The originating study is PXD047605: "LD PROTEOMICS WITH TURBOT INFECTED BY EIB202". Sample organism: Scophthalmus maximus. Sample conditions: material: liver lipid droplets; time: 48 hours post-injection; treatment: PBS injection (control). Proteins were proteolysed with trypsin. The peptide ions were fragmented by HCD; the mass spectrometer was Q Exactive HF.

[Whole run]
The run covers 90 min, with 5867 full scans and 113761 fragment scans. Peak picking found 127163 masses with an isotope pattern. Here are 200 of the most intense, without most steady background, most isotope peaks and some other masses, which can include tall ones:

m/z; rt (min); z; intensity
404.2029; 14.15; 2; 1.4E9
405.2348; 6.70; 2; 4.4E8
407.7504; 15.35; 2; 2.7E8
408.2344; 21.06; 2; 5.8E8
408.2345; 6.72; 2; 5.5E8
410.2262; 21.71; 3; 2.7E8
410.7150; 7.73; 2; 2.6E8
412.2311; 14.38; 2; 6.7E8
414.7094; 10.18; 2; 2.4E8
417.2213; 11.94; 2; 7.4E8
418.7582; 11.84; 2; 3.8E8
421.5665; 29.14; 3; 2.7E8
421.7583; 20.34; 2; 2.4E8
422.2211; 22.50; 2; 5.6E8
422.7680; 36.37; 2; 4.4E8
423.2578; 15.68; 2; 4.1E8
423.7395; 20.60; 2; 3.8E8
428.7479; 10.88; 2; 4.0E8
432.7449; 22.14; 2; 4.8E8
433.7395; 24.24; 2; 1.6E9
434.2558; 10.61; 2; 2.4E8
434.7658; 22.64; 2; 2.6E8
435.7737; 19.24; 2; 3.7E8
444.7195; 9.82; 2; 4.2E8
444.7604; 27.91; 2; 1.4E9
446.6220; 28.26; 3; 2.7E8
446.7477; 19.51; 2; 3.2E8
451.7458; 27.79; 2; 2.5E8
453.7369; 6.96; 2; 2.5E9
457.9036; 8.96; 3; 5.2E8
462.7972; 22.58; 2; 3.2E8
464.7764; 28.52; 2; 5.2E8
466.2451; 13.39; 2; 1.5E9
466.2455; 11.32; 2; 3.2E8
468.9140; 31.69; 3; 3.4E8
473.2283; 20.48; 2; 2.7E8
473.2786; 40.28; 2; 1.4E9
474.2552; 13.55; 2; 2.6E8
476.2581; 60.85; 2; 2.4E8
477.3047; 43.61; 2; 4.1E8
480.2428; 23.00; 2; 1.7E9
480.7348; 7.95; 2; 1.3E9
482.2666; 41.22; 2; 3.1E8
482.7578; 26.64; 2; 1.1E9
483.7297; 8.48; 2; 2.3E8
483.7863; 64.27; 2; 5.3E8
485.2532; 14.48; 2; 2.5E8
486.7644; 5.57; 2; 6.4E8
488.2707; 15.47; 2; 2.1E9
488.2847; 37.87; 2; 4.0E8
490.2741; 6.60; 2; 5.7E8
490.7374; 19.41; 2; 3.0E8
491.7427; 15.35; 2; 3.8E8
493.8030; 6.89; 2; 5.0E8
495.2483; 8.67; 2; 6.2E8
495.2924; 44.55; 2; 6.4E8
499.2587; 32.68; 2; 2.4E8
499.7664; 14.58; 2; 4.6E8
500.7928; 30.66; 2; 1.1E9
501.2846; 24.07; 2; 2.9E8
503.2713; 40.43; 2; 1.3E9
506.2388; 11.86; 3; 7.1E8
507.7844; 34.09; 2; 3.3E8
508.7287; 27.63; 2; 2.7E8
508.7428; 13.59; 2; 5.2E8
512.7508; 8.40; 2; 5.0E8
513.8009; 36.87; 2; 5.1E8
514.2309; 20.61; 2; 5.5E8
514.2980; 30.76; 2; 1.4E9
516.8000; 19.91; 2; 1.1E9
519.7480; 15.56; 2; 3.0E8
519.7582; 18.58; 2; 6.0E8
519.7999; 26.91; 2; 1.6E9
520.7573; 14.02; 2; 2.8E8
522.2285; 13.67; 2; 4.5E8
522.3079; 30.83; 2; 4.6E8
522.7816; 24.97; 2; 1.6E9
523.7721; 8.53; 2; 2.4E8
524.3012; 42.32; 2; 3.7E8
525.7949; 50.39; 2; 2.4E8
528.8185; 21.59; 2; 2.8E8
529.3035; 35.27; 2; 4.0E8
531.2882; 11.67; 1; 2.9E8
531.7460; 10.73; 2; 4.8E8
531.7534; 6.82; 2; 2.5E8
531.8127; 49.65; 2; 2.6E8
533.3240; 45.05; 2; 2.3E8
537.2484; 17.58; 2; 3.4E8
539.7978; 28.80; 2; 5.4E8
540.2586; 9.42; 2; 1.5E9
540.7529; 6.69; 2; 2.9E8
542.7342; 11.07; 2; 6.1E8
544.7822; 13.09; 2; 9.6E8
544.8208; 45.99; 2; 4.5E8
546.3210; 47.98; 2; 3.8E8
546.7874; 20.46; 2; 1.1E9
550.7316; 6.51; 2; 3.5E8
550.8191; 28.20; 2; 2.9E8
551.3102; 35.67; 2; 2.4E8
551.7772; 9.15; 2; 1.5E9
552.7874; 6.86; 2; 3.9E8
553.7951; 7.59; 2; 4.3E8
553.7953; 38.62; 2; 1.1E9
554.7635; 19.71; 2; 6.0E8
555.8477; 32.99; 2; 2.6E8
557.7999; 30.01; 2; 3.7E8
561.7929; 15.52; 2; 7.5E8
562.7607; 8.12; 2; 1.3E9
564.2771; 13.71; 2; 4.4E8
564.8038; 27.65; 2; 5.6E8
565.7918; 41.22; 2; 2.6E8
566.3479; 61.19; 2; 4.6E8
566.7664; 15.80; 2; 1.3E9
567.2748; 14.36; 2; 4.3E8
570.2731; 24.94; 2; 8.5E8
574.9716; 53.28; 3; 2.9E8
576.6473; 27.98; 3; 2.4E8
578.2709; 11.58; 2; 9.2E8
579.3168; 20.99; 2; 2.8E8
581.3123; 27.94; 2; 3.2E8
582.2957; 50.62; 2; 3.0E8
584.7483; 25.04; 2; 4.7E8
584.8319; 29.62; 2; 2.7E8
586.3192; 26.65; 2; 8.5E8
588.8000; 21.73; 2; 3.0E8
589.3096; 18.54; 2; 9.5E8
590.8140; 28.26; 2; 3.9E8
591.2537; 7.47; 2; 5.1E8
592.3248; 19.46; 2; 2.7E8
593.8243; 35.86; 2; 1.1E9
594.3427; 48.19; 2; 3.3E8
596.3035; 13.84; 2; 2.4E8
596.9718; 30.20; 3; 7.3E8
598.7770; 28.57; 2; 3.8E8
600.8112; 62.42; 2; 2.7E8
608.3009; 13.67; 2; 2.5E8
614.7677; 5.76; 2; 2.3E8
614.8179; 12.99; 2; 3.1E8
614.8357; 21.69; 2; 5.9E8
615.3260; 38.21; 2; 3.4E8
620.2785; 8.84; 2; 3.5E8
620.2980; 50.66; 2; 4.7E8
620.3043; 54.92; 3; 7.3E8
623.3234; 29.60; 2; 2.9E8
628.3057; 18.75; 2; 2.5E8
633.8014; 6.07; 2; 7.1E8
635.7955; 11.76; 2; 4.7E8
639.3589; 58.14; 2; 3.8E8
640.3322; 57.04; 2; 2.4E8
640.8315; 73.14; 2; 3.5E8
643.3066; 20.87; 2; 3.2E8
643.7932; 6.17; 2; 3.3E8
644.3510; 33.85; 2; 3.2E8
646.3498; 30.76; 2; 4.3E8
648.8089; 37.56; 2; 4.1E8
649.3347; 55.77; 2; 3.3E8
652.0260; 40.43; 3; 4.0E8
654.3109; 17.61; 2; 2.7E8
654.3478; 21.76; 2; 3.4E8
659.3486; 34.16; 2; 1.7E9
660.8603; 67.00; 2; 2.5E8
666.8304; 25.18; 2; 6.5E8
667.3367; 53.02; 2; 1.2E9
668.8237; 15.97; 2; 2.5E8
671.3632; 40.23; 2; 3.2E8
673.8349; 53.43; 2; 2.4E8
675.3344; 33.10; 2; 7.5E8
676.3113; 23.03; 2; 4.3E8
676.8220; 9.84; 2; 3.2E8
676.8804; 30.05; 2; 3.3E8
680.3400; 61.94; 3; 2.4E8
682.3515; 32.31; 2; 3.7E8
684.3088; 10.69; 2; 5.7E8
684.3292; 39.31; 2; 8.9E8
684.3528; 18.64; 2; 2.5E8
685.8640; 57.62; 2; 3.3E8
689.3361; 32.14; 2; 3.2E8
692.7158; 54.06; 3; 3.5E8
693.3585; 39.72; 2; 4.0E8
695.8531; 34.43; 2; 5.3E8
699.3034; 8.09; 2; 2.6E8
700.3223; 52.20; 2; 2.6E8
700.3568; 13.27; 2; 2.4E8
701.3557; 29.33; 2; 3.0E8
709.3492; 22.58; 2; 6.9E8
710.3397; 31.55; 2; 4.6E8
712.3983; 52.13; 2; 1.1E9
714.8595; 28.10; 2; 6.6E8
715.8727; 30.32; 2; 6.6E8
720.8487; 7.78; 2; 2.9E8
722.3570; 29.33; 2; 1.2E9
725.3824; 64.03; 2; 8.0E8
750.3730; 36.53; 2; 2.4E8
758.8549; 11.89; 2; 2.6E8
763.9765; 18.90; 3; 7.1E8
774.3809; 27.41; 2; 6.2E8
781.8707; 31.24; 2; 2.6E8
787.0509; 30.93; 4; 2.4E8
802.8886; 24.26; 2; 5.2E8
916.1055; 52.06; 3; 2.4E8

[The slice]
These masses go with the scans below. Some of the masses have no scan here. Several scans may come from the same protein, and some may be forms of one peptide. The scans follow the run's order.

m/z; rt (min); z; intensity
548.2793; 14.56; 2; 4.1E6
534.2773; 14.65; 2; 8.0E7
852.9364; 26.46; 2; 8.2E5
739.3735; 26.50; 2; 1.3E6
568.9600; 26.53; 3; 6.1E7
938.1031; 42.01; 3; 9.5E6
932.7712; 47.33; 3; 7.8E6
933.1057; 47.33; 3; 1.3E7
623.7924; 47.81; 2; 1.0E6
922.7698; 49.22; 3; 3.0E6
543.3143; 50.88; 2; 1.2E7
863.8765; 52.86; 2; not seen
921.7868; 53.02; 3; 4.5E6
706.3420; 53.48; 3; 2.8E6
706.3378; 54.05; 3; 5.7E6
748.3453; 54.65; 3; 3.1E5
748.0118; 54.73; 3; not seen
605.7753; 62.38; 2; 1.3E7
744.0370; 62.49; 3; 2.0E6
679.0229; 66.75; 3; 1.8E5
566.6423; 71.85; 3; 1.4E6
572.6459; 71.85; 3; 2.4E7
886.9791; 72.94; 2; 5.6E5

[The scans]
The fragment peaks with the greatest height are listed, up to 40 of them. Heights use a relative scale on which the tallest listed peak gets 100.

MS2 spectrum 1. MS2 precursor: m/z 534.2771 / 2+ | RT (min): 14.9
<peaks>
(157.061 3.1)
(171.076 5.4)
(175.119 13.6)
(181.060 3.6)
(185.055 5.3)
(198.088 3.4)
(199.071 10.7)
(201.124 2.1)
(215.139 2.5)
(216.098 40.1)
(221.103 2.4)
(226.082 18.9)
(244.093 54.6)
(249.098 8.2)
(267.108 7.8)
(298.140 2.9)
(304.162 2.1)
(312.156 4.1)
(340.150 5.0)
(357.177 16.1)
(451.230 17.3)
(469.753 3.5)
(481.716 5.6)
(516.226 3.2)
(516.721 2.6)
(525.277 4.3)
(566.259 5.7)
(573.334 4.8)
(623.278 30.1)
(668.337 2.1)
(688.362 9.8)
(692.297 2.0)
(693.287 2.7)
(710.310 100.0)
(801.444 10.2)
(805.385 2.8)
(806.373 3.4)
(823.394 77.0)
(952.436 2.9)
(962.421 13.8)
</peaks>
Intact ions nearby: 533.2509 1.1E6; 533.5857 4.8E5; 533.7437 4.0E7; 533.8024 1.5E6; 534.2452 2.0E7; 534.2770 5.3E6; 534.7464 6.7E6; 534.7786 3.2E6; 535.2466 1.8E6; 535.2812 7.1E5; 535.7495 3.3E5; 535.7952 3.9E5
Plausible peptides:
1. EHIDAVLDR: probable
Source protein: Tubulin alpha chain (SMAX5B_006948, A0A2U9AWB6)
Assignments:
175.119 → y1
249.098 → b2-H2O
267.108 → b2
469.753 → y8²⁺
525.277 → prec-H2O²⁺
566.259 → b5
573.334 → y5
688.362 → y6
801.444 → y7
Probably mixed in: NELSGDFER (2+), giving b2 244.093, y2 304.162, b3 357.177, y3 451.230, y5 623.278, y6 710.310, y7 823.394, y8 952.436

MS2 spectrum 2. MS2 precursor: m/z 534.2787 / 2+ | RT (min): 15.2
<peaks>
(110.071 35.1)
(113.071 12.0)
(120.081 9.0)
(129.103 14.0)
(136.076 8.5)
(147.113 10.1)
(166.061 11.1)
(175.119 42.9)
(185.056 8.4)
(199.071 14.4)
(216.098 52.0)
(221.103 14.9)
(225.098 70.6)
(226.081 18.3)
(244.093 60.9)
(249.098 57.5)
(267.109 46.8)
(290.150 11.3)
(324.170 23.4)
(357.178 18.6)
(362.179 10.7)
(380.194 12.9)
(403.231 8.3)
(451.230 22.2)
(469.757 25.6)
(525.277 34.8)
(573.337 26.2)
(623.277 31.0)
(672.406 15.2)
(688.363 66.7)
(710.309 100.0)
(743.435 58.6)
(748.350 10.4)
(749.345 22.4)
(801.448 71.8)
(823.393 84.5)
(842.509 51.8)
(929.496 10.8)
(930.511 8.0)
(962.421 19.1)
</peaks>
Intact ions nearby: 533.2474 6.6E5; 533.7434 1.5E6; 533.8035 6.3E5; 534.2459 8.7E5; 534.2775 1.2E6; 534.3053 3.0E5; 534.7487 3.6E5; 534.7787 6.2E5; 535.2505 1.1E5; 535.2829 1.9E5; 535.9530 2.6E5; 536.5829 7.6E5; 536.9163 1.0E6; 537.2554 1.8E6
Same precursor as scan 1 and at about the same time. Recurring here: scan 1's b2, y1, y5, y6, y7 and y8²⁺.
Plausible peptides:
1. EHIDAVLDR: confident
Source protein: Tubulin alpha chain (SMAX5B_006948, A0A2U9AWB6)
Assignments:
110.071 → immonium H
175.119 → y1
249.098 → b2-H2O
267.109 → b2
362.179 → b3-H2O
380.194 → b3
403.231 → y3
469.757 → y8²⁺
525.277 → prec-H2O²⁺
573.337 → y5
688.363 → y6
801.448 → y7
Probably mixed in: NELSGDFER (2+), giving b2 244.093, b3 357.178, y3 451.230, y5 623.277, y6 710.309, y7 823.393

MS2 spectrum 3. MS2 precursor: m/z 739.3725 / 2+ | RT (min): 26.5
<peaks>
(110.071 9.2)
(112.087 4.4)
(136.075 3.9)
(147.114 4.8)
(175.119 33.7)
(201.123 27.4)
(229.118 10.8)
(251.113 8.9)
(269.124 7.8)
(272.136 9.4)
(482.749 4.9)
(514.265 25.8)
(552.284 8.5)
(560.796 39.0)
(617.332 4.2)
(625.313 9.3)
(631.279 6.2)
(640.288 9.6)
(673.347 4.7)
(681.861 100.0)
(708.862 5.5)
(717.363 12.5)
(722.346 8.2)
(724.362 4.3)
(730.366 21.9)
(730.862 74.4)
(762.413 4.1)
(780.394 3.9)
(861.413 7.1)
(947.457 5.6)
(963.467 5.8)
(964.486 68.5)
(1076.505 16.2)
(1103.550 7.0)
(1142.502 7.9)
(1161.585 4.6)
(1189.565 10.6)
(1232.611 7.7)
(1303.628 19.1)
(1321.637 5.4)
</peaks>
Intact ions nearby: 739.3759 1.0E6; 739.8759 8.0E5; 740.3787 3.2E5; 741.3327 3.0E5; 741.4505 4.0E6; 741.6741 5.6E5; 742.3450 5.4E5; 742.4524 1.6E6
Plausible peptides:
1. DIERPSYTNLNR: confident
Source protein: Tubulin alpha chain (SMAX5B_006948, A0A2U9AWB6)
Assignments:
112.087 → immonium R-NH3
136.075 → immonium Y
175.119 → y1
201.123 → a2
229.118 → b2
272.136 → y2-NH3
482.749 → y8²⁺
514.265 → b4
552.284 → y9-NH3²⁺
560.796 → y9²⁺
617.332 → y5
625.313 → y10²⁺
673.347 → y11-NH3²⁺
681.861 → y11²⁺
730.366 → prec-H2O²⁺
730.862 → prec-NH3²⁺
780.394 → y6
861.413 → b7
947.457 → y8-NH3
964.486 → y8
1076.505 → b9
1103.550 → y9-NH3
1161.585 → a10
1189.565 → b10
1232.611 → y10-NH3
1303.628 → b11

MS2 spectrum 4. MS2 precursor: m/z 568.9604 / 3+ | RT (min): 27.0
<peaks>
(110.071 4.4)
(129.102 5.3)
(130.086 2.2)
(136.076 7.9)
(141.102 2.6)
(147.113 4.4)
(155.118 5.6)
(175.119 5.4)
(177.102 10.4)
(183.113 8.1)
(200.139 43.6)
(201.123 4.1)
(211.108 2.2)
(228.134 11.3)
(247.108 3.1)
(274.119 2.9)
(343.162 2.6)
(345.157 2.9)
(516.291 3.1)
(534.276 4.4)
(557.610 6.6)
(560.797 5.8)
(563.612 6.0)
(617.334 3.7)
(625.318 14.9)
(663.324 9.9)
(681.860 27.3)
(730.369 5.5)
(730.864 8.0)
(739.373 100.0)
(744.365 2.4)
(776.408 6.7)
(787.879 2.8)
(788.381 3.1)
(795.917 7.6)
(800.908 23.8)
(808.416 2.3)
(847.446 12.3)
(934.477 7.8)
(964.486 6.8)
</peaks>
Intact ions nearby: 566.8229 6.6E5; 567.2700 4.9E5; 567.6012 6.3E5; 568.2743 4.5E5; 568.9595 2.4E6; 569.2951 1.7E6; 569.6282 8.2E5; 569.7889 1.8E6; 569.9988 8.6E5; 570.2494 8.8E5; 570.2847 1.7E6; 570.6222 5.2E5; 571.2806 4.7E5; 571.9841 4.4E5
Compared with scan 3, this peptide measures about 227.13 Da heavier. The peaks in common include that scan's y1, y5, y8, y9²⁺, y10²⁺ and y11²⁺.
Plausible peptides:
1. NLDIERPSYTNLNR: confident
Source protein: Tubulin alpha chain (SMAX5B_006948, A0A2U9AWB6)
Assignments:
136.076 → immonium Y
175.119 → y1
200.139 → a2
211.108 → b2-NH3
228.134 → b2
343.162 → b3
516.291 → y4
560.797 → y9²⁺
617.334 → y5
625.318 → y10²⁺
681.860 → y11²⁺
730.369 → y12-H2O²⁺
730.864 → y12-NH3²⁺
739.373 → y12²⁺
795.917 → y13²⁺
964.486 → y8

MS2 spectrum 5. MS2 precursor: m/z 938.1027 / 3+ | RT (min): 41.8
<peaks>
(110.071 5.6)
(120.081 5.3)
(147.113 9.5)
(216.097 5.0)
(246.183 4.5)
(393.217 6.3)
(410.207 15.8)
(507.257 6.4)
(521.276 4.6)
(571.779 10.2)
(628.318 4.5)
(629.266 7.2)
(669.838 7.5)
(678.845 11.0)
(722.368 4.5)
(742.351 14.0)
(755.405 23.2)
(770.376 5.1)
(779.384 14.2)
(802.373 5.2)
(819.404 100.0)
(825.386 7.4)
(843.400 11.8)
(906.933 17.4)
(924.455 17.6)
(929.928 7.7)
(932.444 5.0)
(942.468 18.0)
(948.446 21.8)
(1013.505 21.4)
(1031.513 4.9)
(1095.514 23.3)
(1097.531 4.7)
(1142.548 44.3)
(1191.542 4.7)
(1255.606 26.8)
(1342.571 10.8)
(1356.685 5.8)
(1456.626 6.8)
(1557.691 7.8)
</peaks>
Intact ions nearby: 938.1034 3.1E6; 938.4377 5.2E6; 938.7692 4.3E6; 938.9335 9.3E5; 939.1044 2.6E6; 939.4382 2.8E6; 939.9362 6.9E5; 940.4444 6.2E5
Plausible peptides:
1. AYHEQLTVAEITNSC(+57.02)FEPSNQM(+15.99)VK: confident
Source protein: Tubulin alpha chain (SMAX5B_006948, A0A2U9AWB6)
Assignments:
110.071 → immonium H
120.081 → immonium F
147.113 → y1
216.097 → int(TN)
246.183 → y2
393.217 → y3
410.207 → y7²⁺
507.257 → b9²⁺
521.276 → y4
571.779 → b10²⁺
628.318 → b11²⁺
629.266 → b5
669.838 → b12-H2O²⁺
678.845 → b12²⁺
742.351 → b6
755.405 → y7-CH4SO
770.376 → b14-H2O²⁺
779.384 → b14²⁺
802.373 → y7-NH3
819.404 → y7
825.386 → b7-H2O
843.400 → b7
924.455 → b8-H2O
942.468 → b8
948.446 → y8
1013.505 → b9
1031.513 → y9-CH4SO
1095.514 → y9
1142.548 → b10
1191.542 → y10-CH4SO
1342.571 → y11
1356.685 → b12
1456.626 → y12

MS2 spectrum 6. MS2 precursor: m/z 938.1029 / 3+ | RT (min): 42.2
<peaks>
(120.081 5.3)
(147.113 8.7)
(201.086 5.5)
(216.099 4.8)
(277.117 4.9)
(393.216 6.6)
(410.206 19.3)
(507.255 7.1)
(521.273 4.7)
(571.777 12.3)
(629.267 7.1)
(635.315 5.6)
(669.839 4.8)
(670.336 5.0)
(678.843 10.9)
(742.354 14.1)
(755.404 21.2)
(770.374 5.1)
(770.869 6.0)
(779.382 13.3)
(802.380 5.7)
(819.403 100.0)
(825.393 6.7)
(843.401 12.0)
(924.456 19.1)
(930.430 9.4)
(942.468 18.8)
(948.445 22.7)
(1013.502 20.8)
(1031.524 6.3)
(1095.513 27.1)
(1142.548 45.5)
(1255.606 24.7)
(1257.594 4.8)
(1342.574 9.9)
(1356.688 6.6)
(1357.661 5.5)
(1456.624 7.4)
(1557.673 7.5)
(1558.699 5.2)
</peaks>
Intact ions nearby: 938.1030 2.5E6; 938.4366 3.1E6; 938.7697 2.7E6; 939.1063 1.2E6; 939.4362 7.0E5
Same precursor as scan 5 and at about the same time. Recurring here: scan 5's y3, y4, y7, y7²⁺, y8, y9, y11 and y12.
Plausible peptides:
1. AYHEQLTVAEITNSC(+57.02)FEPSNQM(+15.99)VK: confident
Source protein: Tubulin alpha chain (SMAX5B_006948, A0A2U9AWB6)
Assignments:
120.081 → immonium F
147.113 → y1
201.086 → int(AE)
216.099 → int(TN)
277.117 → int(FE)
393.216 → y3
410.206 → y7²⁺
507.255 → b9²⁺
521.273 → y4
571.777 → b10²⁺
629.267 → b5
635.315 → y5
669.839 → b12-H2O²⁺
670.336 → b12-NH3²⁺
678.843 → b12²⁺
742.354 → b6
755.404 → y7-CH4SO
770.374 → b14-H2O²⁺
770.869 → b14-NH3²⁺
779.382 → b14²⁺
802.380 → y7-NH3
819.403 → y7
825.393 → b7-H2O
843.401 → b7
924.456 → b8-H2O
930.430 → y8-H2O
942.468 → b8
948.445 → y8
1013.502 → b9
1095.513 → y9
1142.548 → b10
1342.574 → y11
1356.688 → b12
1456.624 → y12
1557.673 → y13

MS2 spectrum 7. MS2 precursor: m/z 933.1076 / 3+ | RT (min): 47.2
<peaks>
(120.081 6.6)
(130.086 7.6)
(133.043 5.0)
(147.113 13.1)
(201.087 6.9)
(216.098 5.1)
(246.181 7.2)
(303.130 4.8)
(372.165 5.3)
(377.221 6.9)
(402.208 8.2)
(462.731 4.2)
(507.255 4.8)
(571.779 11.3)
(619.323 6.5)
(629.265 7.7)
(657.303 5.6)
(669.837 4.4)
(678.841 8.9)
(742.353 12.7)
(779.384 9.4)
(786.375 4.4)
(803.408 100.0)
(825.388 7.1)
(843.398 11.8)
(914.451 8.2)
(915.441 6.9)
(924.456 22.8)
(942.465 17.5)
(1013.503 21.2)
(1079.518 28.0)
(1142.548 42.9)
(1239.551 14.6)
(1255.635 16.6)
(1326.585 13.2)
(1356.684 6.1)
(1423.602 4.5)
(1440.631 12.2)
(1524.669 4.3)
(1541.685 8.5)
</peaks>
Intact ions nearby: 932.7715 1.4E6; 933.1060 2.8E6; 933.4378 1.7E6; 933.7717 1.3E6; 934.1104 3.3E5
Plausible peptides:
1. AYHEQLTVAEITNSC(+57.02)FEPSNQMVK via the M+1 peak: confident
Source protein: Tubulin alpha chain (SMAX5B_006948, A0A2U9AWB6)
Assignments:
120.081 → immonium F
130.086 → y1-NH3
133.043 → immonium C(cam)
147.113 → y1
201.087 → int(AE)
216.098 → int(TN)
246.181 → y2
303.130 → int(TNS)
372.165 → b3
377.221 → y3
402.208 → y7²⁺
462.731 → b8-H2O²⁺
507.255 → b9²⁺
571.779 → b10²⁺
619.323 → y5
629.265 → b5
657.303 → int(PSNQMV)
669.837 → b12-H2O²⁺
678.841 → b12²⁺
742.353 → b6
779.384 → b14²⁺
786.375 → y7-NH3
803.408 → y7
825.388 → b7-H2O
843.398 → b7
914.451 → y8-H2O
924.456 → b8-H2O
942.465 → b8
1013.503 → b9
1079.518 → y9
1142.548 → b10
1239.551 → y10
1255.635 → b11
1326.585 → y11
1356.684 → b12
1423.602 → y12-NH3
1440.631 → y12
1541.685 → y13

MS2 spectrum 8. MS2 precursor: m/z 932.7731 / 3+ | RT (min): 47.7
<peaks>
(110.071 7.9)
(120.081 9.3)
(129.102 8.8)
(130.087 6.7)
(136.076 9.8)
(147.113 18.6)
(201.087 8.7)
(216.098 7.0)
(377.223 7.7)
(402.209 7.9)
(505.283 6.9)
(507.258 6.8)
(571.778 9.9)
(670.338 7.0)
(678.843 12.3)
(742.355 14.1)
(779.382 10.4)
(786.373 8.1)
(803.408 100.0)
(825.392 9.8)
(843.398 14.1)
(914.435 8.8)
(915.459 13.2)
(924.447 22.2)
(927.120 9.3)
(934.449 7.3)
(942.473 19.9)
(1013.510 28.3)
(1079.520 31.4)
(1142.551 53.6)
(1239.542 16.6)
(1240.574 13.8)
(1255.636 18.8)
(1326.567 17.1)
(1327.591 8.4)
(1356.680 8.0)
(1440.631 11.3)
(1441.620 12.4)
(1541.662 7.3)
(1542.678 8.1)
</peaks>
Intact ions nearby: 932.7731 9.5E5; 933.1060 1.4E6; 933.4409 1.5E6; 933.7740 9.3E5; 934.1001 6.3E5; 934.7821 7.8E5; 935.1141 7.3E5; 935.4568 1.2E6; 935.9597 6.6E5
Against scan 5, the neutral mass is about 15.99 Da lighter. The peaks in common include that scan's b9, b9²⁺, b10, b10²⁺, b12, b12²⁺, b14²⁺ and y1. Shifted by that mass, divided by the ion's charge: scan 5's y3 to 377.223, y4 to 505.283, y7 to 803.408, y7²⁺ to 402.209, y9 to 1079.520.
Plausible peptides:
1. AYHEQLTVAEITNSC(+57.02)FEPSNQMVK: confident
Source protein: Tubulin alpha chain (SMAX5B_006948, A0A2U9AWB6)
Assignments:
110.071 → immonium H
120.081 → immonium F
129.102 → y1-H2O
130.087 → y1-NH3
136.076 → immonium Y
147.113 → y1
201.087 → int(AE)
216.098 → int(TN)
377.223 → y3
402.209 → y7²⁺
505.283 → y4
507.258 → b9²⁺
571.778 → b10²⁺
670.338 → b12-NH3²⁺
678.843 → b12²⁺
742.355 → b6
779.382 → b14²⁺
786.373 → y7-NH3
803.408 → y7
825.392 → b7-H2O
843.398 → b7
914.435 → y8-H2O
924.447 → b8-H2O
942.473 → b8
1013.510 → b9
1079.520 → y9
1142.551 → b10
1239.542 → y10
1255.636 → b11
1326.567 → y11
1356.680 → b12
1440.631 → y12
1541.662 → y13
1542.678 → y13 iso1

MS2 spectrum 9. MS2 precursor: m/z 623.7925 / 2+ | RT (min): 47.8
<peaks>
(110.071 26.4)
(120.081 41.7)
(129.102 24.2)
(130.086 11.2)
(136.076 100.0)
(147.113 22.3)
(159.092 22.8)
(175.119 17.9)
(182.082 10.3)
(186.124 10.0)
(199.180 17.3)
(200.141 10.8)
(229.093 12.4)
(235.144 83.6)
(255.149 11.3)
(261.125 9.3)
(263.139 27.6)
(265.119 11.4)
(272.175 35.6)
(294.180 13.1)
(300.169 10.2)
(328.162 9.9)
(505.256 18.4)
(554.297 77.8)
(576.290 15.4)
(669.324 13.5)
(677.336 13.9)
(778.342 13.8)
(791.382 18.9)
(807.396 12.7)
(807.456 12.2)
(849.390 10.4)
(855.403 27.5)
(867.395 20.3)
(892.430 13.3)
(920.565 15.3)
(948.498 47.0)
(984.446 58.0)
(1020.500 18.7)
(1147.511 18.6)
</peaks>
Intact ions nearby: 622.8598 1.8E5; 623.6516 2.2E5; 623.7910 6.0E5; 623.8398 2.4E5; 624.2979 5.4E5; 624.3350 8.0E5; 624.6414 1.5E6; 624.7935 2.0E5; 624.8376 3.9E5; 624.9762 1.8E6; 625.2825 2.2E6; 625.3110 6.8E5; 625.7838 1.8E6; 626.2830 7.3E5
Plausible peptides:
1. VYEWDPYFK: confident
Source protein: Putative tudor domain-containing protein 7 (SMAX5B_007299, A0A2U9BP55)
Assignments:
120.081 → immonium F
129.102 → y1-H2O
130.086 → y1-NH3
136.076 → immonium Y
147.113 → y1
159.092 → immonium W
235.144 → a2
261.125 → int(PY)
263.139 → b2
294.180 → y2
554.297 → y4
669.324 → y5
855.403 → y6
984.446 → y7
1147.511 → y8
Probably mixed in: HLEWETALTNTAGC(+57.02)LR (3+), giving y1 175.119, y4 505.256, y5 576.290, y6 677.336, y7 791.382, b7 867.395, y8 892.430

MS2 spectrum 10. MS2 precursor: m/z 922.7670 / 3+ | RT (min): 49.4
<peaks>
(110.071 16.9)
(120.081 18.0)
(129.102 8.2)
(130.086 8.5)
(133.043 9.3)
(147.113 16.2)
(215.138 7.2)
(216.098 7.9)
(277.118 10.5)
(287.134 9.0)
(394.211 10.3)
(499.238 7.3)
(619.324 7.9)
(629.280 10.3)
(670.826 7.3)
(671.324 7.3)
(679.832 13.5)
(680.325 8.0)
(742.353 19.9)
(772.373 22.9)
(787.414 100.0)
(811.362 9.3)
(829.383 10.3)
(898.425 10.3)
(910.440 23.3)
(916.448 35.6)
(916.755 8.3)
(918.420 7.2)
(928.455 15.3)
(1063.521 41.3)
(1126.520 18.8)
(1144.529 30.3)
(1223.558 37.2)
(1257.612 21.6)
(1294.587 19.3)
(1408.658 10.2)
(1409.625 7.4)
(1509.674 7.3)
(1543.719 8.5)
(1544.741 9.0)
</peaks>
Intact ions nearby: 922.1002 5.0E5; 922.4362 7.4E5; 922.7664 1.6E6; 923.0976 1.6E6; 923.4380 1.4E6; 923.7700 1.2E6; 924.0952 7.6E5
Plausible peptides:
1. AYHEQLSVSEITNAC(+57.02)FEPANQMVK: confident
Source protein: a variant or close relative of Tubulin alpha chain (SMAX5B_006948, A0A2U9AWB6)
Assignments:
110.071 → immonium H
120.081 → immonium F
129.102 → y1-H2O
130.086 → y1-NH3
133.043 → immonium C(cam)
147.113 → y1
215.138 → int(IT)
216.098 → int(TN)
277.118 → int(FE)
287.134 → int(TNA)
394.211 → y7²⁺
499.238 → b9-H2O²⁺
619.324 → y5
670.826 → b12-H2O²⁺
671.324 → b12-NH3²⁺
679.832 → b12²⁺
742.353 → b6
772.373 → b14²⁺
787.414 → y7
829.383 → b7
910.440 → b8-H2O
916.448 → y8
916.755 → prec-H2O³⁺
928.455 → b8
1063.521 → y9
1126.520 → b10-H2O
1144.529 → b10
1223.558 → y10
1257.612 → b11
1294.587 → y11
1509.674 → y13

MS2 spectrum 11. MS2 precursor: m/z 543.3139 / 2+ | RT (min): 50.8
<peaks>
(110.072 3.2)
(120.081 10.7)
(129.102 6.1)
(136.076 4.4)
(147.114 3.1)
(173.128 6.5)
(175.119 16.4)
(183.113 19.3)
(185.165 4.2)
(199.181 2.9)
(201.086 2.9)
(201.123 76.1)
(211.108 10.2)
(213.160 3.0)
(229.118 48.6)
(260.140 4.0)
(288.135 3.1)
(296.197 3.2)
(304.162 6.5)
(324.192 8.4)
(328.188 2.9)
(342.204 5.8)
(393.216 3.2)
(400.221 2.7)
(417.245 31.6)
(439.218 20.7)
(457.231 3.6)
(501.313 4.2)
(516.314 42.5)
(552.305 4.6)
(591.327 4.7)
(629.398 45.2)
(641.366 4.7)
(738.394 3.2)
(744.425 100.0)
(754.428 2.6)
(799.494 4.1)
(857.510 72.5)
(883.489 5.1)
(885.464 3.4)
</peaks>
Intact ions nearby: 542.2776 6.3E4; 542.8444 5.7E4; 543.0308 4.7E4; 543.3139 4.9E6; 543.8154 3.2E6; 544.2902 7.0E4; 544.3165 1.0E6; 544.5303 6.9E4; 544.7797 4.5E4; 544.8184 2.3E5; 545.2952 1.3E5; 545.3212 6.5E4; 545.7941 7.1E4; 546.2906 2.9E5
Plausible peptides:
1. EVIDLVLER: confident
Source protein: a variant or close relative of Tubulin alpha chain (SMAX5B_006948, A0A2U9AWB6)
Assignments:
175.119 → y1
185.165 → int(VI-CO)
201.123 → a2
211.108 → b2-H2O
213.160 → int(VI)
229.118 → b2
304.162 → y2
324.192 → b3-H2O
328.188 → int(VID)
342.204 → b3
400.221 → y3-NH3
417.245 → y3
439.218 → b4-H2O
457.231 → b4
516.314 → y4
552.305 → b5-H2O
629.398 → y5
744.425 → y6
857.510 → y7

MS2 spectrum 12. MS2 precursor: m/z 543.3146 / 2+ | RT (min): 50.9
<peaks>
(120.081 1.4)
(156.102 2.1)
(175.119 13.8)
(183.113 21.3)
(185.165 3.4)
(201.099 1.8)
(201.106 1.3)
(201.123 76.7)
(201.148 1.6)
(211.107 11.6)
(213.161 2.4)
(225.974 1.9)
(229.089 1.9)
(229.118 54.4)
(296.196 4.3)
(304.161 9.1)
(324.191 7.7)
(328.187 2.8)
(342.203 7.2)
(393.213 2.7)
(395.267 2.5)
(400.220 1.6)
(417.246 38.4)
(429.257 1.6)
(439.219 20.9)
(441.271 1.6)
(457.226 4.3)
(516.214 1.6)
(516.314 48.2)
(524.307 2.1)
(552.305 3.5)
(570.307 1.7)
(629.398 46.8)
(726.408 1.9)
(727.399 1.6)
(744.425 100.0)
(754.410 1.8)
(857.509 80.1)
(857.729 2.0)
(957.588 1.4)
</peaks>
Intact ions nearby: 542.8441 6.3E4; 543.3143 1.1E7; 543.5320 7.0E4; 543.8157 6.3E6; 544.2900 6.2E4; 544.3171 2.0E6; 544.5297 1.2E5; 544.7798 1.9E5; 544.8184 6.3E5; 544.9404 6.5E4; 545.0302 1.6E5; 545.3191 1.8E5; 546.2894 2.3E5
The same precursor as scan 11 and at about the same time. Shared peaks include scan 11's b4, y1, y2, y3, y4, y5, y6 and y7.
Plausible peptides:
1. EVIDLVLER: confident
Source protein: a variant or close relative of Tubulin alpha chain (SMAX5B_006948, A0A2U9AWB6)
Assignments:
175.119 → y1
185.165 → int(VI-CO)
201.123 → a2
211.107 → b2-H2O
213.161 → int(VI)
229.118 → b2
304.161 → y2
324.191 → b3-H2O
328.187 → int(VID)
342.203 → b3
400.220 → y3-NH3
417.246 → y3
429.257 → y7²⁺
439.219 → b4-H2O
441.271 → int(VIDL)
457.226 → b4
516.314 → y4
552.305 → b5-H2O
629.398 → y5
726.408 → y6-H2O
727.399 → y6-NH3
744.425 → y6
857.509 → y7

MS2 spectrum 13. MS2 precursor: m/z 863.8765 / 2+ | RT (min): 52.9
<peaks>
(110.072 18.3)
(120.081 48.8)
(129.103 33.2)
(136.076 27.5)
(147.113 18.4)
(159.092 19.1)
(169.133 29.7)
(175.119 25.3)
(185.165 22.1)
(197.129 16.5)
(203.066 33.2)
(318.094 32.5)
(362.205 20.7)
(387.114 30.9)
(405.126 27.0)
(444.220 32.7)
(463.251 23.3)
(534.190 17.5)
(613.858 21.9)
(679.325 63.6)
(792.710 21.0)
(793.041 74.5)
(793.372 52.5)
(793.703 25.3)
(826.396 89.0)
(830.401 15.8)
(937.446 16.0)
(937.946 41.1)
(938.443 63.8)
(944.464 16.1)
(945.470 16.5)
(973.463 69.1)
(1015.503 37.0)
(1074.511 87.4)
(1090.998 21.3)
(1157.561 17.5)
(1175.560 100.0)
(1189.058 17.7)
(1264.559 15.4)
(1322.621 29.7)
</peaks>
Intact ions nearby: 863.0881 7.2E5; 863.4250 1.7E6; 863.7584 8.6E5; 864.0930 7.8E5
Plausible peptides:
1. SDDSFTTFFSETGTGK: confident
Source protein: Tubulin alpha chain (SMAX5B_006948, A0A2U9AWB6)
Assignments:
120.081 → immonium F
129.103 → y1-H2O
147.113 → y1
203.066 → b2
318.094 → b3
362.205 → y4
387.114 → b4-H2O
405.126 → b4
463.251 → y5
679.325 → y7
826.396 → y8
973.463 → y9
1074.511 → y10
1175.560 → y11
1322.621 → y12

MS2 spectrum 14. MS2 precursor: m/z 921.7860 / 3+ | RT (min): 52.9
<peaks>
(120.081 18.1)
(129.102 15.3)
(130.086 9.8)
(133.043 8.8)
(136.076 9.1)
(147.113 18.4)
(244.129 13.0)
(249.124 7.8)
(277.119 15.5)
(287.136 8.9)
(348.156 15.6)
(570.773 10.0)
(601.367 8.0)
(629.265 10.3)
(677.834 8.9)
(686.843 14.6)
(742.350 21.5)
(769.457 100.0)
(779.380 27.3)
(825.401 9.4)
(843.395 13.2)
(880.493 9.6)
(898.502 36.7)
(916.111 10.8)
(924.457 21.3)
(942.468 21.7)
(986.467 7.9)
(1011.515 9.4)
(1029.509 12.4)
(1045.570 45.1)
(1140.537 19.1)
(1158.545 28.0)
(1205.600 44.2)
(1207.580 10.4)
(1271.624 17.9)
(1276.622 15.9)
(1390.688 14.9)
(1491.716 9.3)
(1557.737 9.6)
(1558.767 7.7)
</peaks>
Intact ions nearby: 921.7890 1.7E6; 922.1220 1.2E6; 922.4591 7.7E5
Plausible peptides:
1. AYHEQITVSEITNAC(+57.02)FEPANQLVK via the M+1 peak: confident
Source protein: a variant or close relative of Tubulin alpha chain (SMAX5B_006948, A0A2U9AWB6)
Assignments:
120.081 → immonium F
129.102 → y1-H2O
130.086 → y1-NH3
133.043 → immonium C(cam)
136.076 → immonium Y
147.113 → y1
249.124 → int(FE-CO)
277.119 → int(FE)
287.136 → int(TNA)
570.773 → b10-H2O²⁺
601.367 → y5
629.265 → b5
677.834 → b12-H2O²⁺
686.843 → b12²⁺
742.350 → b6
769.457 → y7
779.380 → b14²⁺
825.401 → b7-H2O
843.395 → b7
880.493 → y8-H2O
898.502 → y8
924.457 → b8-H2O
942.468 → b8
1029.509 → b9
1045.570 → y9
1140.537 → b10-H2O
1158.545 → b10
1205.600 → y10
1271.624 → b11
1276.622 → y11
1390.688 → y12
1491.716 → y13
1557.737 → b14

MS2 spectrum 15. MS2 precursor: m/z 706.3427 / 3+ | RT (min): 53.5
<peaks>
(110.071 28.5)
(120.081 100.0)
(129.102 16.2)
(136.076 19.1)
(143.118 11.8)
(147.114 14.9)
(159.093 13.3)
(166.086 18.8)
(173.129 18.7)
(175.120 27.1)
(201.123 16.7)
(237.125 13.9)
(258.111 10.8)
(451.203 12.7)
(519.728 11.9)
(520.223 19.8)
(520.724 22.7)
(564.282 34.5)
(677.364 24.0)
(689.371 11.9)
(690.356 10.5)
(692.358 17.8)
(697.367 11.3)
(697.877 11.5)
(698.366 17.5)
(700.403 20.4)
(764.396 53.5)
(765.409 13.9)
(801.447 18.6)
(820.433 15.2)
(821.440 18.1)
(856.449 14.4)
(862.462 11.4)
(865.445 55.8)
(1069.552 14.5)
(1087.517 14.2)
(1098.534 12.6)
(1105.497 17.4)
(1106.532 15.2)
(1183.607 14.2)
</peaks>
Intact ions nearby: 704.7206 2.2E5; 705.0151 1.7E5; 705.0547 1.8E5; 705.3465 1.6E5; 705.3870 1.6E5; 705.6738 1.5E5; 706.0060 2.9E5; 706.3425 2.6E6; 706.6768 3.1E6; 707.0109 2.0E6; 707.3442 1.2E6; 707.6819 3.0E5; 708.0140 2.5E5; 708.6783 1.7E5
Plausible peptides:
1. IFHSFGGGTGSGFTSLLM(+15.99)ER: probable
Source protein: a variant or close relative of Tubulin alpha chain (SMAX5B_006948, A0A2U9AWB6)
Assignments:
110.071 → immonium H
120.081 → immonium F
173.129 → int(SL-CO)
175.120 → y1
201.123 → int(SL)
451.203 → y3
564.282 → y4
677.364 → y5
700.403 → y6-CH4SO
764.396 → y6
801.447 → y7-CH4SO
865.445 → y7
1069.552 → y9
1087.517 → b12-H2O
1105.497 → b12

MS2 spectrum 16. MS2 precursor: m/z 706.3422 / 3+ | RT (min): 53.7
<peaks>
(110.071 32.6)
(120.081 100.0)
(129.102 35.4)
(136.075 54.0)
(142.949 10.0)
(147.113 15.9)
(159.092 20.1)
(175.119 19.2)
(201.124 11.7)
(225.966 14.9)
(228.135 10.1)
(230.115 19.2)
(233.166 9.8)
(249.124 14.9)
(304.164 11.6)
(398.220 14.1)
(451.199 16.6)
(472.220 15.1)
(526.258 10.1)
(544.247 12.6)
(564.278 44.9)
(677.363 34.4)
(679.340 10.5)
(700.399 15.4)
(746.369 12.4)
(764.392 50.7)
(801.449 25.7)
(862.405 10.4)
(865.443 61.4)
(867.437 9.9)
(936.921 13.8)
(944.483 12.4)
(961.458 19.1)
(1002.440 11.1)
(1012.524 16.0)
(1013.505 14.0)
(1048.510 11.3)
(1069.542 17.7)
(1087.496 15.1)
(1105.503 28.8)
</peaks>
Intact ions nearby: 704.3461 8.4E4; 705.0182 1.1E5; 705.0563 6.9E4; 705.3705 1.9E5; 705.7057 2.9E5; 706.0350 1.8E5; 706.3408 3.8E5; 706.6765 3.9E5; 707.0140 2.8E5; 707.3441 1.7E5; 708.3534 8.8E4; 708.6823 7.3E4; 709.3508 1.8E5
Same precursor as scan 15 and at about the same time. The peaks in common include scan 15's b12, y1, y3, y4, y5, y6, y7 and y9.
Plausible peptides:
1. IFHSFGGGTGSGFTSLLM(+15.99)ER: confident
Source protein: a variant or close relative of Tubulin alpha chain (SMAX5B_006948, A0A2U9AWB6)
Assignments:
110.071 → immonium H
120.081 → immonium F
175.119 → y1
201.124 → int(SL)
233.166 → a2
249.124 → int(FT)
304.164 → y2
398.220 → b3
451.199 → y3
472.220 → b10-H2O²⁺
526.258 → y9-H2O²⁺
544.247 → b12-H2O²⁺
564.278 → y4
677.363 → y5
700.399 → y6-CH4SO
746.369 → b7
764.392 → y6
801.449 → y7-CH4SO
865.443 → y7
961.458 → b10
1012.524 → y8
1069.542 → y9
1087.496 → b12-H2O
1105.503 → b12

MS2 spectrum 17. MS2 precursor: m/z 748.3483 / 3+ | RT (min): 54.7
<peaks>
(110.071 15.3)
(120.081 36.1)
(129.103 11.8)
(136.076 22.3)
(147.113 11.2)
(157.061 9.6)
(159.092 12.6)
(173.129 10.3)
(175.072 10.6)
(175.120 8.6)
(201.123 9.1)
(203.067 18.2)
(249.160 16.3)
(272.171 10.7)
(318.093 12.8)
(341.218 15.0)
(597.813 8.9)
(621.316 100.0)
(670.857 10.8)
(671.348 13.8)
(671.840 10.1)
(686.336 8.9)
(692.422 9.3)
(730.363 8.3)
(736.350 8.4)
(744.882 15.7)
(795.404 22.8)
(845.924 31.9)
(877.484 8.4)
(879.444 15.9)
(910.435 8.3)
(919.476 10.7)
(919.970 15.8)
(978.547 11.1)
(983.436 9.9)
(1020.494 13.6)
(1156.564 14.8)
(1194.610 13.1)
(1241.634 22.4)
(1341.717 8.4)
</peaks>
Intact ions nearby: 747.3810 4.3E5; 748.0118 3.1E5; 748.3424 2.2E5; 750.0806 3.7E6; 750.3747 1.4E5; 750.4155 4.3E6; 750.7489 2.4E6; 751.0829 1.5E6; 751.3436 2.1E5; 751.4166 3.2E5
Plausible peptides:
1. SDDSFTTFFSETGTGKYVPR via the M+1 peak: confident
Source protein: Tubulin alpha chain (SMAX5B_006948, A0A2U9AWB6)
Assignments:
120.081 → immonium F
136.076 → immonium Y
175.072 → a2
175.120 → y1
203.067 → b2
272.171 → y2
318.093 → b3
597.813 → y11²⁺
671.348 → y12²⁺
736.350 → y13-NH3²⁺
744.882 → y13²⁺
795.404 → y14²⁺
845.924 → y15²⁺
877.484 → y8
919.476 → y16²⁺
919.970 → y16²⁺ iso1
978.547 → y9
1020.494 → y18²⁺
1194.610 → y11

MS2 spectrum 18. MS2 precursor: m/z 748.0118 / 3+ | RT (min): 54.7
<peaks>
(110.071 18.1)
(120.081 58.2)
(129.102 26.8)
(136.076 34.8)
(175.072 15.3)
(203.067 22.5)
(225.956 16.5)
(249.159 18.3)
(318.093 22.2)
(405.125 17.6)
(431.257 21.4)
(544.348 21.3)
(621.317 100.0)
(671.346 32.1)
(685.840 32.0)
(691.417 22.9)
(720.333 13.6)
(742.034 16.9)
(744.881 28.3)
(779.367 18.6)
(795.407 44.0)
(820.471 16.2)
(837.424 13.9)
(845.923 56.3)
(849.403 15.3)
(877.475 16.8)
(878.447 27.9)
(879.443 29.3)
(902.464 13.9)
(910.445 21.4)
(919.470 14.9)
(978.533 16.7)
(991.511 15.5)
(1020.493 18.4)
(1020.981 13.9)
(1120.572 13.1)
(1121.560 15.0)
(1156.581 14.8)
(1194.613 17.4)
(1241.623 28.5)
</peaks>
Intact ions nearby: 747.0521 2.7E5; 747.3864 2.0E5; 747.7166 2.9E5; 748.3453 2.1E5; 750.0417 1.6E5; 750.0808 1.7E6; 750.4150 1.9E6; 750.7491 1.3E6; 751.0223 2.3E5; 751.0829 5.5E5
Compared with scan 13, this peptide measures about 515.28 Da heavier. Shared peaks include scan 13's b2, b3 and b4. Moved by the same mass: that scan's y4 to 877.475 (y8 here), y5 to 978.533 (y9 here), y7 to 1194.613 (y11 here).
Plausible peptides:
1. SDDSFTTFFSETGTGKYVPR: confident
Source protein: Tubulin alpha chain (SMAX5B_006948, A0A2U9AWB6)
Assignments:
120.081 → immonium F
136.076 → immonium Y
175.072 → a2
203.067 → b2
318.093 → b3
405.125 → b4
671.346 → y12²⁺
744.881 → y13²⁺
795.407 → y14²⁺
820.471 → y7
837.424 → y15-NH3²⁺
845.923 → y15²⁺
877.475 → y8
910.445 → y16-H2O²⁺
919.470 → y16²⁺
978.533 → y9
1020.493 → y18²⁺
1194.613 → y11

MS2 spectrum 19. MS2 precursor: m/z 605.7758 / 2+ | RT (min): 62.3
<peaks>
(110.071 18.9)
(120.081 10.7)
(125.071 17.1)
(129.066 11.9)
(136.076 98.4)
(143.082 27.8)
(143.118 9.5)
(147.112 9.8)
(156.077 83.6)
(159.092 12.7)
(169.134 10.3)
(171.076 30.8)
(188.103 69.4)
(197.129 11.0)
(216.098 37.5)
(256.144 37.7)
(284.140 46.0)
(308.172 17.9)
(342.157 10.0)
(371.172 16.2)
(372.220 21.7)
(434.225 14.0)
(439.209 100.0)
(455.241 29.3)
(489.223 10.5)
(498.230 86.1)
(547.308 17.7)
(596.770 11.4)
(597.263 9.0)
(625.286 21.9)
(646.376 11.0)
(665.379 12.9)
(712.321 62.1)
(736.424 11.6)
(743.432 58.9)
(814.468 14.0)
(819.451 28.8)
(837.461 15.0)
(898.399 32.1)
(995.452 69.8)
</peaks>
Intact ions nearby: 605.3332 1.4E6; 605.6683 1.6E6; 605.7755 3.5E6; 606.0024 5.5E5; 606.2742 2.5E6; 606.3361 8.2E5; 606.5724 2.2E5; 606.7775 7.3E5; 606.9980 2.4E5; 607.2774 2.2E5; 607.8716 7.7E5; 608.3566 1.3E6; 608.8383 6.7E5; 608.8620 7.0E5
Plausible peptides:
1. NTPWSWPWH: confident
Source protein: ATP synthase complex subunit 8 (ATP8, C7S7B0)
Assignments:
110.071 → immonium H
156.077 → y1
159.092 → immonium W
188.103 → a2
216.098 → b2
256.144 → int(PW-CO)
284.140 → int(PW)
342.157 → y2
371.172 → int(PWS)
439.209 → y3
489.223 → y7-H2O²⁺
498.230 → y7²⁺
596.770 → prec-H2O²⁺
597.263 → prec-NH3²⁺
625.286 → y4
712.321 → y5
898.399 → y6
995.452 → y7

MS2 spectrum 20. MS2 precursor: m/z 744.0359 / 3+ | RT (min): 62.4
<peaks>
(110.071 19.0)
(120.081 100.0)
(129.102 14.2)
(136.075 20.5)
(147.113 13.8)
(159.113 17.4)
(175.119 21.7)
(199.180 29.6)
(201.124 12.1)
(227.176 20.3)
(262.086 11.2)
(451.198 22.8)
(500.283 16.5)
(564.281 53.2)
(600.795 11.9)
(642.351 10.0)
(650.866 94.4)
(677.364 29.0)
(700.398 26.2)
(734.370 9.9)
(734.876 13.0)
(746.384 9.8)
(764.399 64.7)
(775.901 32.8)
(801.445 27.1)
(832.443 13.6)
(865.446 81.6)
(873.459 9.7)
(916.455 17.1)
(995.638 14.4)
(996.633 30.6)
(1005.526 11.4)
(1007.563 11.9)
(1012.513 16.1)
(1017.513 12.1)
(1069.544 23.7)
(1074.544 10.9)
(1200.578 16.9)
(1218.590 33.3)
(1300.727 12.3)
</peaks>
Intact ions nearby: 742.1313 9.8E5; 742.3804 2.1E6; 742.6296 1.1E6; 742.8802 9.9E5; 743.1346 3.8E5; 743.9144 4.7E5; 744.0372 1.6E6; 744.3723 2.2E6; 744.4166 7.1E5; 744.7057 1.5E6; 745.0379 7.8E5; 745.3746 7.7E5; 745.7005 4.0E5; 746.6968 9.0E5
Relative to scan 15, this peptide measures about 113.08 Da heavier. Shared peaks include scan 15's y1, y3, y4, y5, y6, y7 and y9. Moved by the same mass: that scan's b12 to 1218.590 (b13 here).
Plausible peptides:
1. LIFHSFGGGTGSGFTSLLM(+15.99)ER: confident
Source protein: a variant or close relative of Tubulin alpha chain (SMAX5B_006948, A0A2U9AWB6)
Assignments:
110.071 → immonium H
120.081 → immonium F
175.119 → y1
199.180 → a2
201.124 → int(SL)
227.176 → b2
451.198 → y3
500.283 → y4-CH4SO
564.281 → y4
600.795 → b13-H2O²⁺
677.364 → y5
700.398 → y6-CH4SO
746.384 → y6-H2O
764.399 → y6
801.445 → y7-CH4SO
865.446 → y7
1012.513 → y8
1017.513 → b10
1069.544 → y9
1074.544 → b11
1200.578 → b13-H2O
1218.590 → b13

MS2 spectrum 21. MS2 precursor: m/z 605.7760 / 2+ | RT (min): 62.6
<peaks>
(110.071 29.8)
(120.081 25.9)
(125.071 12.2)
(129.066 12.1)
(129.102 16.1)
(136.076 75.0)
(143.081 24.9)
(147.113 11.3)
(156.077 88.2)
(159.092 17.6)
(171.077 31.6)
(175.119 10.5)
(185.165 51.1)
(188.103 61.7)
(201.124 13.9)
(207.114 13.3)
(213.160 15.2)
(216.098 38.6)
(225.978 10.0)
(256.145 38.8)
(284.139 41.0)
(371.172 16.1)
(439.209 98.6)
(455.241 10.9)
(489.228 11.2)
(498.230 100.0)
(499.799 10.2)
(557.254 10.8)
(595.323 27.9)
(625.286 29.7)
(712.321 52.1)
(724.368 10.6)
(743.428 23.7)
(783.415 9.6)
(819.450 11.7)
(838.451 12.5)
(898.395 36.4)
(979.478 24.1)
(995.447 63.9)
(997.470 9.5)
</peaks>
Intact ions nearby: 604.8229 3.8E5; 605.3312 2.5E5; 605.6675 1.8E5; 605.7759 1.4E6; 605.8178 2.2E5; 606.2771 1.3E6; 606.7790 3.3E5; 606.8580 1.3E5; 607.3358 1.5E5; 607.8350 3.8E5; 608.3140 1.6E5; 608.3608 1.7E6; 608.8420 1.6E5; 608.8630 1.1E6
The same precursor as scan 19 and at about the same time. Recurring here: scan 19's b2, y1, y3, y4, y5, y6, y7 and y7²⁺.
Plausible peptides:
1. NTPWSWPWH: confident
Source protein: ATP synthase complex subunit 8 (ATP8, C7S7B0)
Assignments:
110.071 → immonium H
156.077 → y1
159.092 → immonium W
188.103 → a2
216.098 → b2
256.145 → int(PW-CO)
284.139 → int(PW)
371.172 → int(PWS)
439.209 → y3
489.228 → y7-H2O²⁺
498.230 → y7²⁺
557.254 → int(PWSW)
625.286 → y4
712.321 → y5
898.395 → y6
995.447 → y7

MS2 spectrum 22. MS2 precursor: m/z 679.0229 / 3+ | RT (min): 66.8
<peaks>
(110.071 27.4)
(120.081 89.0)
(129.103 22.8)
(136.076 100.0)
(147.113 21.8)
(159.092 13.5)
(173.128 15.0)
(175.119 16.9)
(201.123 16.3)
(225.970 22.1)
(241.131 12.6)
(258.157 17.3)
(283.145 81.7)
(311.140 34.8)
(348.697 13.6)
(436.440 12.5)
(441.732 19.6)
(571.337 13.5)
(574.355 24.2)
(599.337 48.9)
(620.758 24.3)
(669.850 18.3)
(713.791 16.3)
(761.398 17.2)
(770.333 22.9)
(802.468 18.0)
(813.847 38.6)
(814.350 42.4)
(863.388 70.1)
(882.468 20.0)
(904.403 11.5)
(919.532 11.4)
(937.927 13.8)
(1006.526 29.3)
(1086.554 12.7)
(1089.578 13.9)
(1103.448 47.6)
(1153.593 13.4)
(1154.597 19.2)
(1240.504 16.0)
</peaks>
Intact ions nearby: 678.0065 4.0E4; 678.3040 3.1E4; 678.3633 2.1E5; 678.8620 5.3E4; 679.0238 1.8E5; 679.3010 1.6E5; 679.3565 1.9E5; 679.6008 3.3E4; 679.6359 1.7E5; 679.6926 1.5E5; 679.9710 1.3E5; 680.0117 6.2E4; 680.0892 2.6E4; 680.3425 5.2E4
Plausible peptides:
1. TRPPFPWFGM(+15.99)DIGGTLVK: confident
Source protein: pantothenate kinase (F2P81_003011, A0A6A4TCY7)
Assignments:
120.081 → immonium F
129.103 → y1-H2O
147.113 → y1
159.092 → immonium W
241.131 → b2-NH3
258.157 → b2
348.697 → b6²⁺
441.732 → b7²⁺
571.337 → a5
574.355 → y6
599.337 → b5
802.468 → y8
882.468 → b7
1006.526 → y10
1086.554 → b9
1153.593 → y11
1154.597 → y11 iso1

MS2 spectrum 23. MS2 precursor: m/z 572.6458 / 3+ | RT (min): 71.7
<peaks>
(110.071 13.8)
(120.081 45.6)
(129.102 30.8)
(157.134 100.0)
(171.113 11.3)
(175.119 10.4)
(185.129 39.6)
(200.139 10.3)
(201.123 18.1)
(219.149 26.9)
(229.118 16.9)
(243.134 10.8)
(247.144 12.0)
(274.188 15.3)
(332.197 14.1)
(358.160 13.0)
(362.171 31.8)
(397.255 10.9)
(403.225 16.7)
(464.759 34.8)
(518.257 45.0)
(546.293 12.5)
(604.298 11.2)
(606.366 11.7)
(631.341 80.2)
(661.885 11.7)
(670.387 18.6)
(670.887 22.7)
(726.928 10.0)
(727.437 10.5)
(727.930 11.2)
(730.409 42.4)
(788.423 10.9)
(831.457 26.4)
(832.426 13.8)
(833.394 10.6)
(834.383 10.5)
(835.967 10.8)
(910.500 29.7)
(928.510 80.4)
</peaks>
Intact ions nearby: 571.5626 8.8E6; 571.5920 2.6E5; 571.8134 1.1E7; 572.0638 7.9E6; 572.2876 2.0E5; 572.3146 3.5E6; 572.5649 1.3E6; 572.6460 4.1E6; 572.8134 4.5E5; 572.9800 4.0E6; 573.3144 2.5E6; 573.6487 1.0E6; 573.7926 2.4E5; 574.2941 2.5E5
Plausible peptides:
1. AIFVDLEPTVIDEVR: confident
Source protein: Tubulin alpha chain (SMAX5B_006948, A0A2U9AWB6)
Assignments:
120.081 → immonium F
157.134 → a2
175.119 → y1
185.129 → b2
201.123 → int(TV)
219.149 → int(FV-CO)
229.118 → int(DL)
243.134 → int(LE)
247.144 → int(FV)
274.188 → y2
332.197 → b3
358.160 → int(DLE)
362.171 → int(FVD)
403.225 → y3
464.759 → y8²⁺
518.257 → y4
546.293 → b5
631.341 → y5
730.409 → y6
788.423 → b7
831.457 → y7
910.500 → y8-H2O
928.510 → y8

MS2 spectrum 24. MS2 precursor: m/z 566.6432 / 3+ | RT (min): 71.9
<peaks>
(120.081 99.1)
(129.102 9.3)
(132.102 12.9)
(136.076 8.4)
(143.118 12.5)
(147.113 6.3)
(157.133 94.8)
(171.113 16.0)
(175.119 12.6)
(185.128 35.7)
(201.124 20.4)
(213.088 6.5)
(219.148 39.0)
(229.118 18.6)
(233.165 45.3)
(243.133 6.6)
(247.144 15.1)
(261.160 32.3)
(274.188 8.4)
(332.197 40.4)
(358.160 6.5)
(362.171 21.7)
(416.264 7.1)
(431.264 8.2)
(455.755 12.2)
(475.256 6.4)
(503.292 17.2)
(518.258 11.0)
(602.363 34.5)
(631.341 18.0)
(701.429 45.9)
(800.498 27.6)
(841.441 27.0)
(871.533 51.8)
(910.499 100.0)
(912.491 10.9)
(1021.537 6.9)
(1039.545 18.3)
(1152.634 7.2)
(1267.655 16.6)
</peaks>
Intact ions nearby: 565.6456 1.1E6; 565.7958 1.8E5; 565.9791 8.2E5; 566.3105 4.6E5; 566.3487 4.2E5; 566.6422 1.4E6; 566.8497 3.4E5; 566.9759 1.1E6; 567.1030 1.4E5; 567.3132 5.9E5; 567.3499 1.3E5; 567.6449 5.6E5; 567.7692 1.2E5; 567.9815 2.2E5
Compared with scan 23, this peptide measures about 18.01 Da lighter. The peaks in common include scan 23's b2, b3, y1, y2, y4 and y5. Moved by the same mass, divided by the ion's charge: scan 23's y8 to 910.499, y8²⁺ to 455.755.
Plausible peptides:
1. AIFVDLEPT(-18.01)VIDEVR: probable
Source protein: Tubulin alpha chain (SMAX5B_006948, A0A2U9AWB6)
Assignments:
120.081 → immonium F
157.133 → a2
175.119 → y1
185.128 → b2
201.124 → int(DL-CO)
219.148 → int(FV-CO)
229.118 → int(DL)
233.165 → int(IF-CO)
243.133 → int(LE)
247.144 → int(FV)
261.160 → int(IF)
274.188 → y2
332.197 → b3
358.160 → int(DLE)
362.171 → int(FVD)
431.264 → b4
455.755 → y8²⁺
475.256 → int(IFVD)
518.258 → y4
631.341 → y5
910.499 → y8
1021.537 → y9-H2O
1039.545 → y9
1152.634 → y10
1267.655 → y11

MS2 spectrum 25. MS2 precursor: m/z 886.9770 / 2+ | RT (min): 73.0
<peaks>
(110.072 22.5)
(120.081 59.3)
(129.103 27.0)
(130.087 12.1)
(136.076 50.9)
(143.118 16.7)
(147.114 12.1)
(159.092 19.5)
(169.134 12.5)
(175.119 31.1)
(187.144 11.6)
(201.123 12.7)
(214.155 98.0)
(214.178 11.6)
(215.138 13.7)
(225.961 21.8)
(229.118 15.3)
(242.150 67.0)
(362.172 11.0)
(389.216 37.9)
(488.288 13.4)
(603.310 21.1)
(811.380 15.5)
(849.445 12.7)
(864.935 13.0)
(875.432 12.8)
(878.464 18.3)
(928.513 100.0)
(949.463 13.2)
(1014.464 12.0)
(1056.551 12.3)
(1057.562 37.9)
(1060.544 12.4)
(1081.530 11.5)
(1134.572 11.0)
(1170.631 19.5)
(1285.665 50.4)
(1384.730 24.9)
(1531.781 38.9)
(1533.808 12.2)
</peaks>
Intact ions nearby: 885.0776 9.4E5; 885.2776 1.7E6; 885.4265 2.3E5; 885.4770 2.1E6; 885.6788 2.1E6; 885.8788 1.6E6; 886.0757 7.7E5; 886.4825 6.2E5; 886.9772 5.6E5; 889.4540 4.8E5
Relative to scan 23, this peptide measures about 57.02 Da heavier. The peaks in common include that scan's y1 and y8. Moved by the same mass: scan 23's b2 to 242.150, b3 to 389.216, b5 to 603.310.
Plausible peptides:
1. (+57.02)-AIFVDLEPTVIDEVR: likely
Source protein: Tubulin alpha chain (SMAX5B_006948, A0A2U9AWB6), if the peptide is right
Assignments:
120.081 → immonium F
175.119 → y1
201.123 → int(TV)
214.155 → a2
229.118 → int(DL)
242.150 → b2
362.172 → int(FVD)
389.216 → b3
488.288 → b4
603.310 → b5
878.464 → prec-NH3²⁺
928.513 → y8
1057.562 → y9
1170.631 → y10
1285.665 → y11
1384.730 → y12
1531.781 → y13

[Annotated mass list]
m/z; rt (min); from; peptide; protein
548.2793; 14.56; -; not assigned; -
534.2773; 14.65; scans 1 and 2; EHIDAVLDR; Tubulin alpha chain (A0A2U9AWB6)
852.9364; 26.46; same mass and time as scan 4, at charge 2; NLDIERPSYTNLNR; Tubulin alpha chain (A0A2U9AWB6)
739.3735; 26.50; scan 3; DIERPSYTNLNR; Tubulin alpha chain (A0A2U9AWB6)
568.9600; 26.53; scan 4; NLDIERPSYTNLNR; Tubulin alpha chain (A0A2U9AWB6)
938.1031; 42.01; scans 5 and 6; AYHEQLTVAEITNSC(+57.02)FEPSNQM(+15.99)VK; Tubulin alpha chain (A0A2U9AWB6)
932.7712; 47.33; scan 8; AYHEQLTVAEITNSC(+57.02)FEPSNQMVK; Tubulin alpha chain (A0A2U9AWB6)
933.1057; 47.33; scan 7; AYHEQLTVAEITNSC(+57.02)FEPSNQMVK via the M+1 peak; Tubulin alpha chain (A0A2U9AWB6)
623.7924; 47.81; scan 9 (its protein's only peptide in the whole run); VYEWDPYFK; Putative tudor domain-containing protein 7 (A0A2U9BP55) (rests on one peptide)
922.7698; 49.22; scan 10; AYHEQLSVSEITNAC(+57.02)FEPANQMVK; a variant or close relative of Tubulin alpha chain (A0A2U9AWB6)
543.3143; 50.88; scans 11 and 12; EVIDLVLER; a variant or close relative of Tubulin alpha chain (A0A2U9AWB6)
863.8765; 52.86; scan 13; SDDSFTTFFSETGTGK; Tubulin alpha chain (A0A2U9AWB6)
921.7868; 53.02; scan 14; AYHEQITVSEITNAC(+57.02)FEPANQLVK via the M+1 peak; a variant or close relative of Tubulin alpha chain (A0A2U9AWB6)
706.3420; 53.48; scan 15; IFHSFGGGTGSGFTSLLM(+15.99)ER; a variant or close relative of Tubulin alpha chain (A0A2U9AWB6)
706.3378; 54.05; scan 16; IFHSFGGGTGSGFTSLLM(+15.99)ER; a variant or close relative of Tubulin alpha chain (A0A2U9AWB6)
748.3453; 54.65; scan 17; SDDSFTTFFSETGTGKYVPR via the M+1 peak; Tubulin alpha chain (A0A2U9AWB6)
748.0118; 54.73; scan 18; SDDSFTTFFSETGTGKYVPR; Tubulin alpha chain (A0A2U9AWB6)
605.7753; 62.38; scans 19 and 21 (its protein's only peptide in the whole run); NTPWSWPWH; ATP8 (rests on one peptide)
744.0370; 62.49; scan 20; LIFHSFGGGTGSGFTSLLM(+15.99)ER; a variant or close relative of Tubulin alpha chain (A0A2U9AWB6)
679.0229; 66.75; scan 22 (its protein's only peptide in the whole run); TRPPFPWFGM(+15.99)DIGGTLVK; pantothenate kinase (A0A6A4TCY7) (rests on one peptide)
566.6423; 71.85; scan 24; AIFVDLEPT(-18.01)VIDEVR; Tubulin alpha chain (A0A2U9AWB6)
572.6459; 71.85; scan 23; AIFVDLEPTVIDEVR; Tubulin alpha chain (A0A2U9AWB6)
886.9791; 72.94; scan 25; (+57.02)-AIFVDLEPTVIDEVR (uncertain); Tubulin alpha chain (A0A2U9AWB6), if the peptide is right

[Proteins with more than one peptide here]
- Scans 1, 2, 3, 4, 5, 6, 7, 8, 10, 11, 12, 13, 14, 15, 16, 17, 18, 20, 23 and 24: 12 peptides of Tubulin alpha chain (SMAX5B_006948, A0A2U9AWB6) or of its close relatives. Scan 25 may belong here too.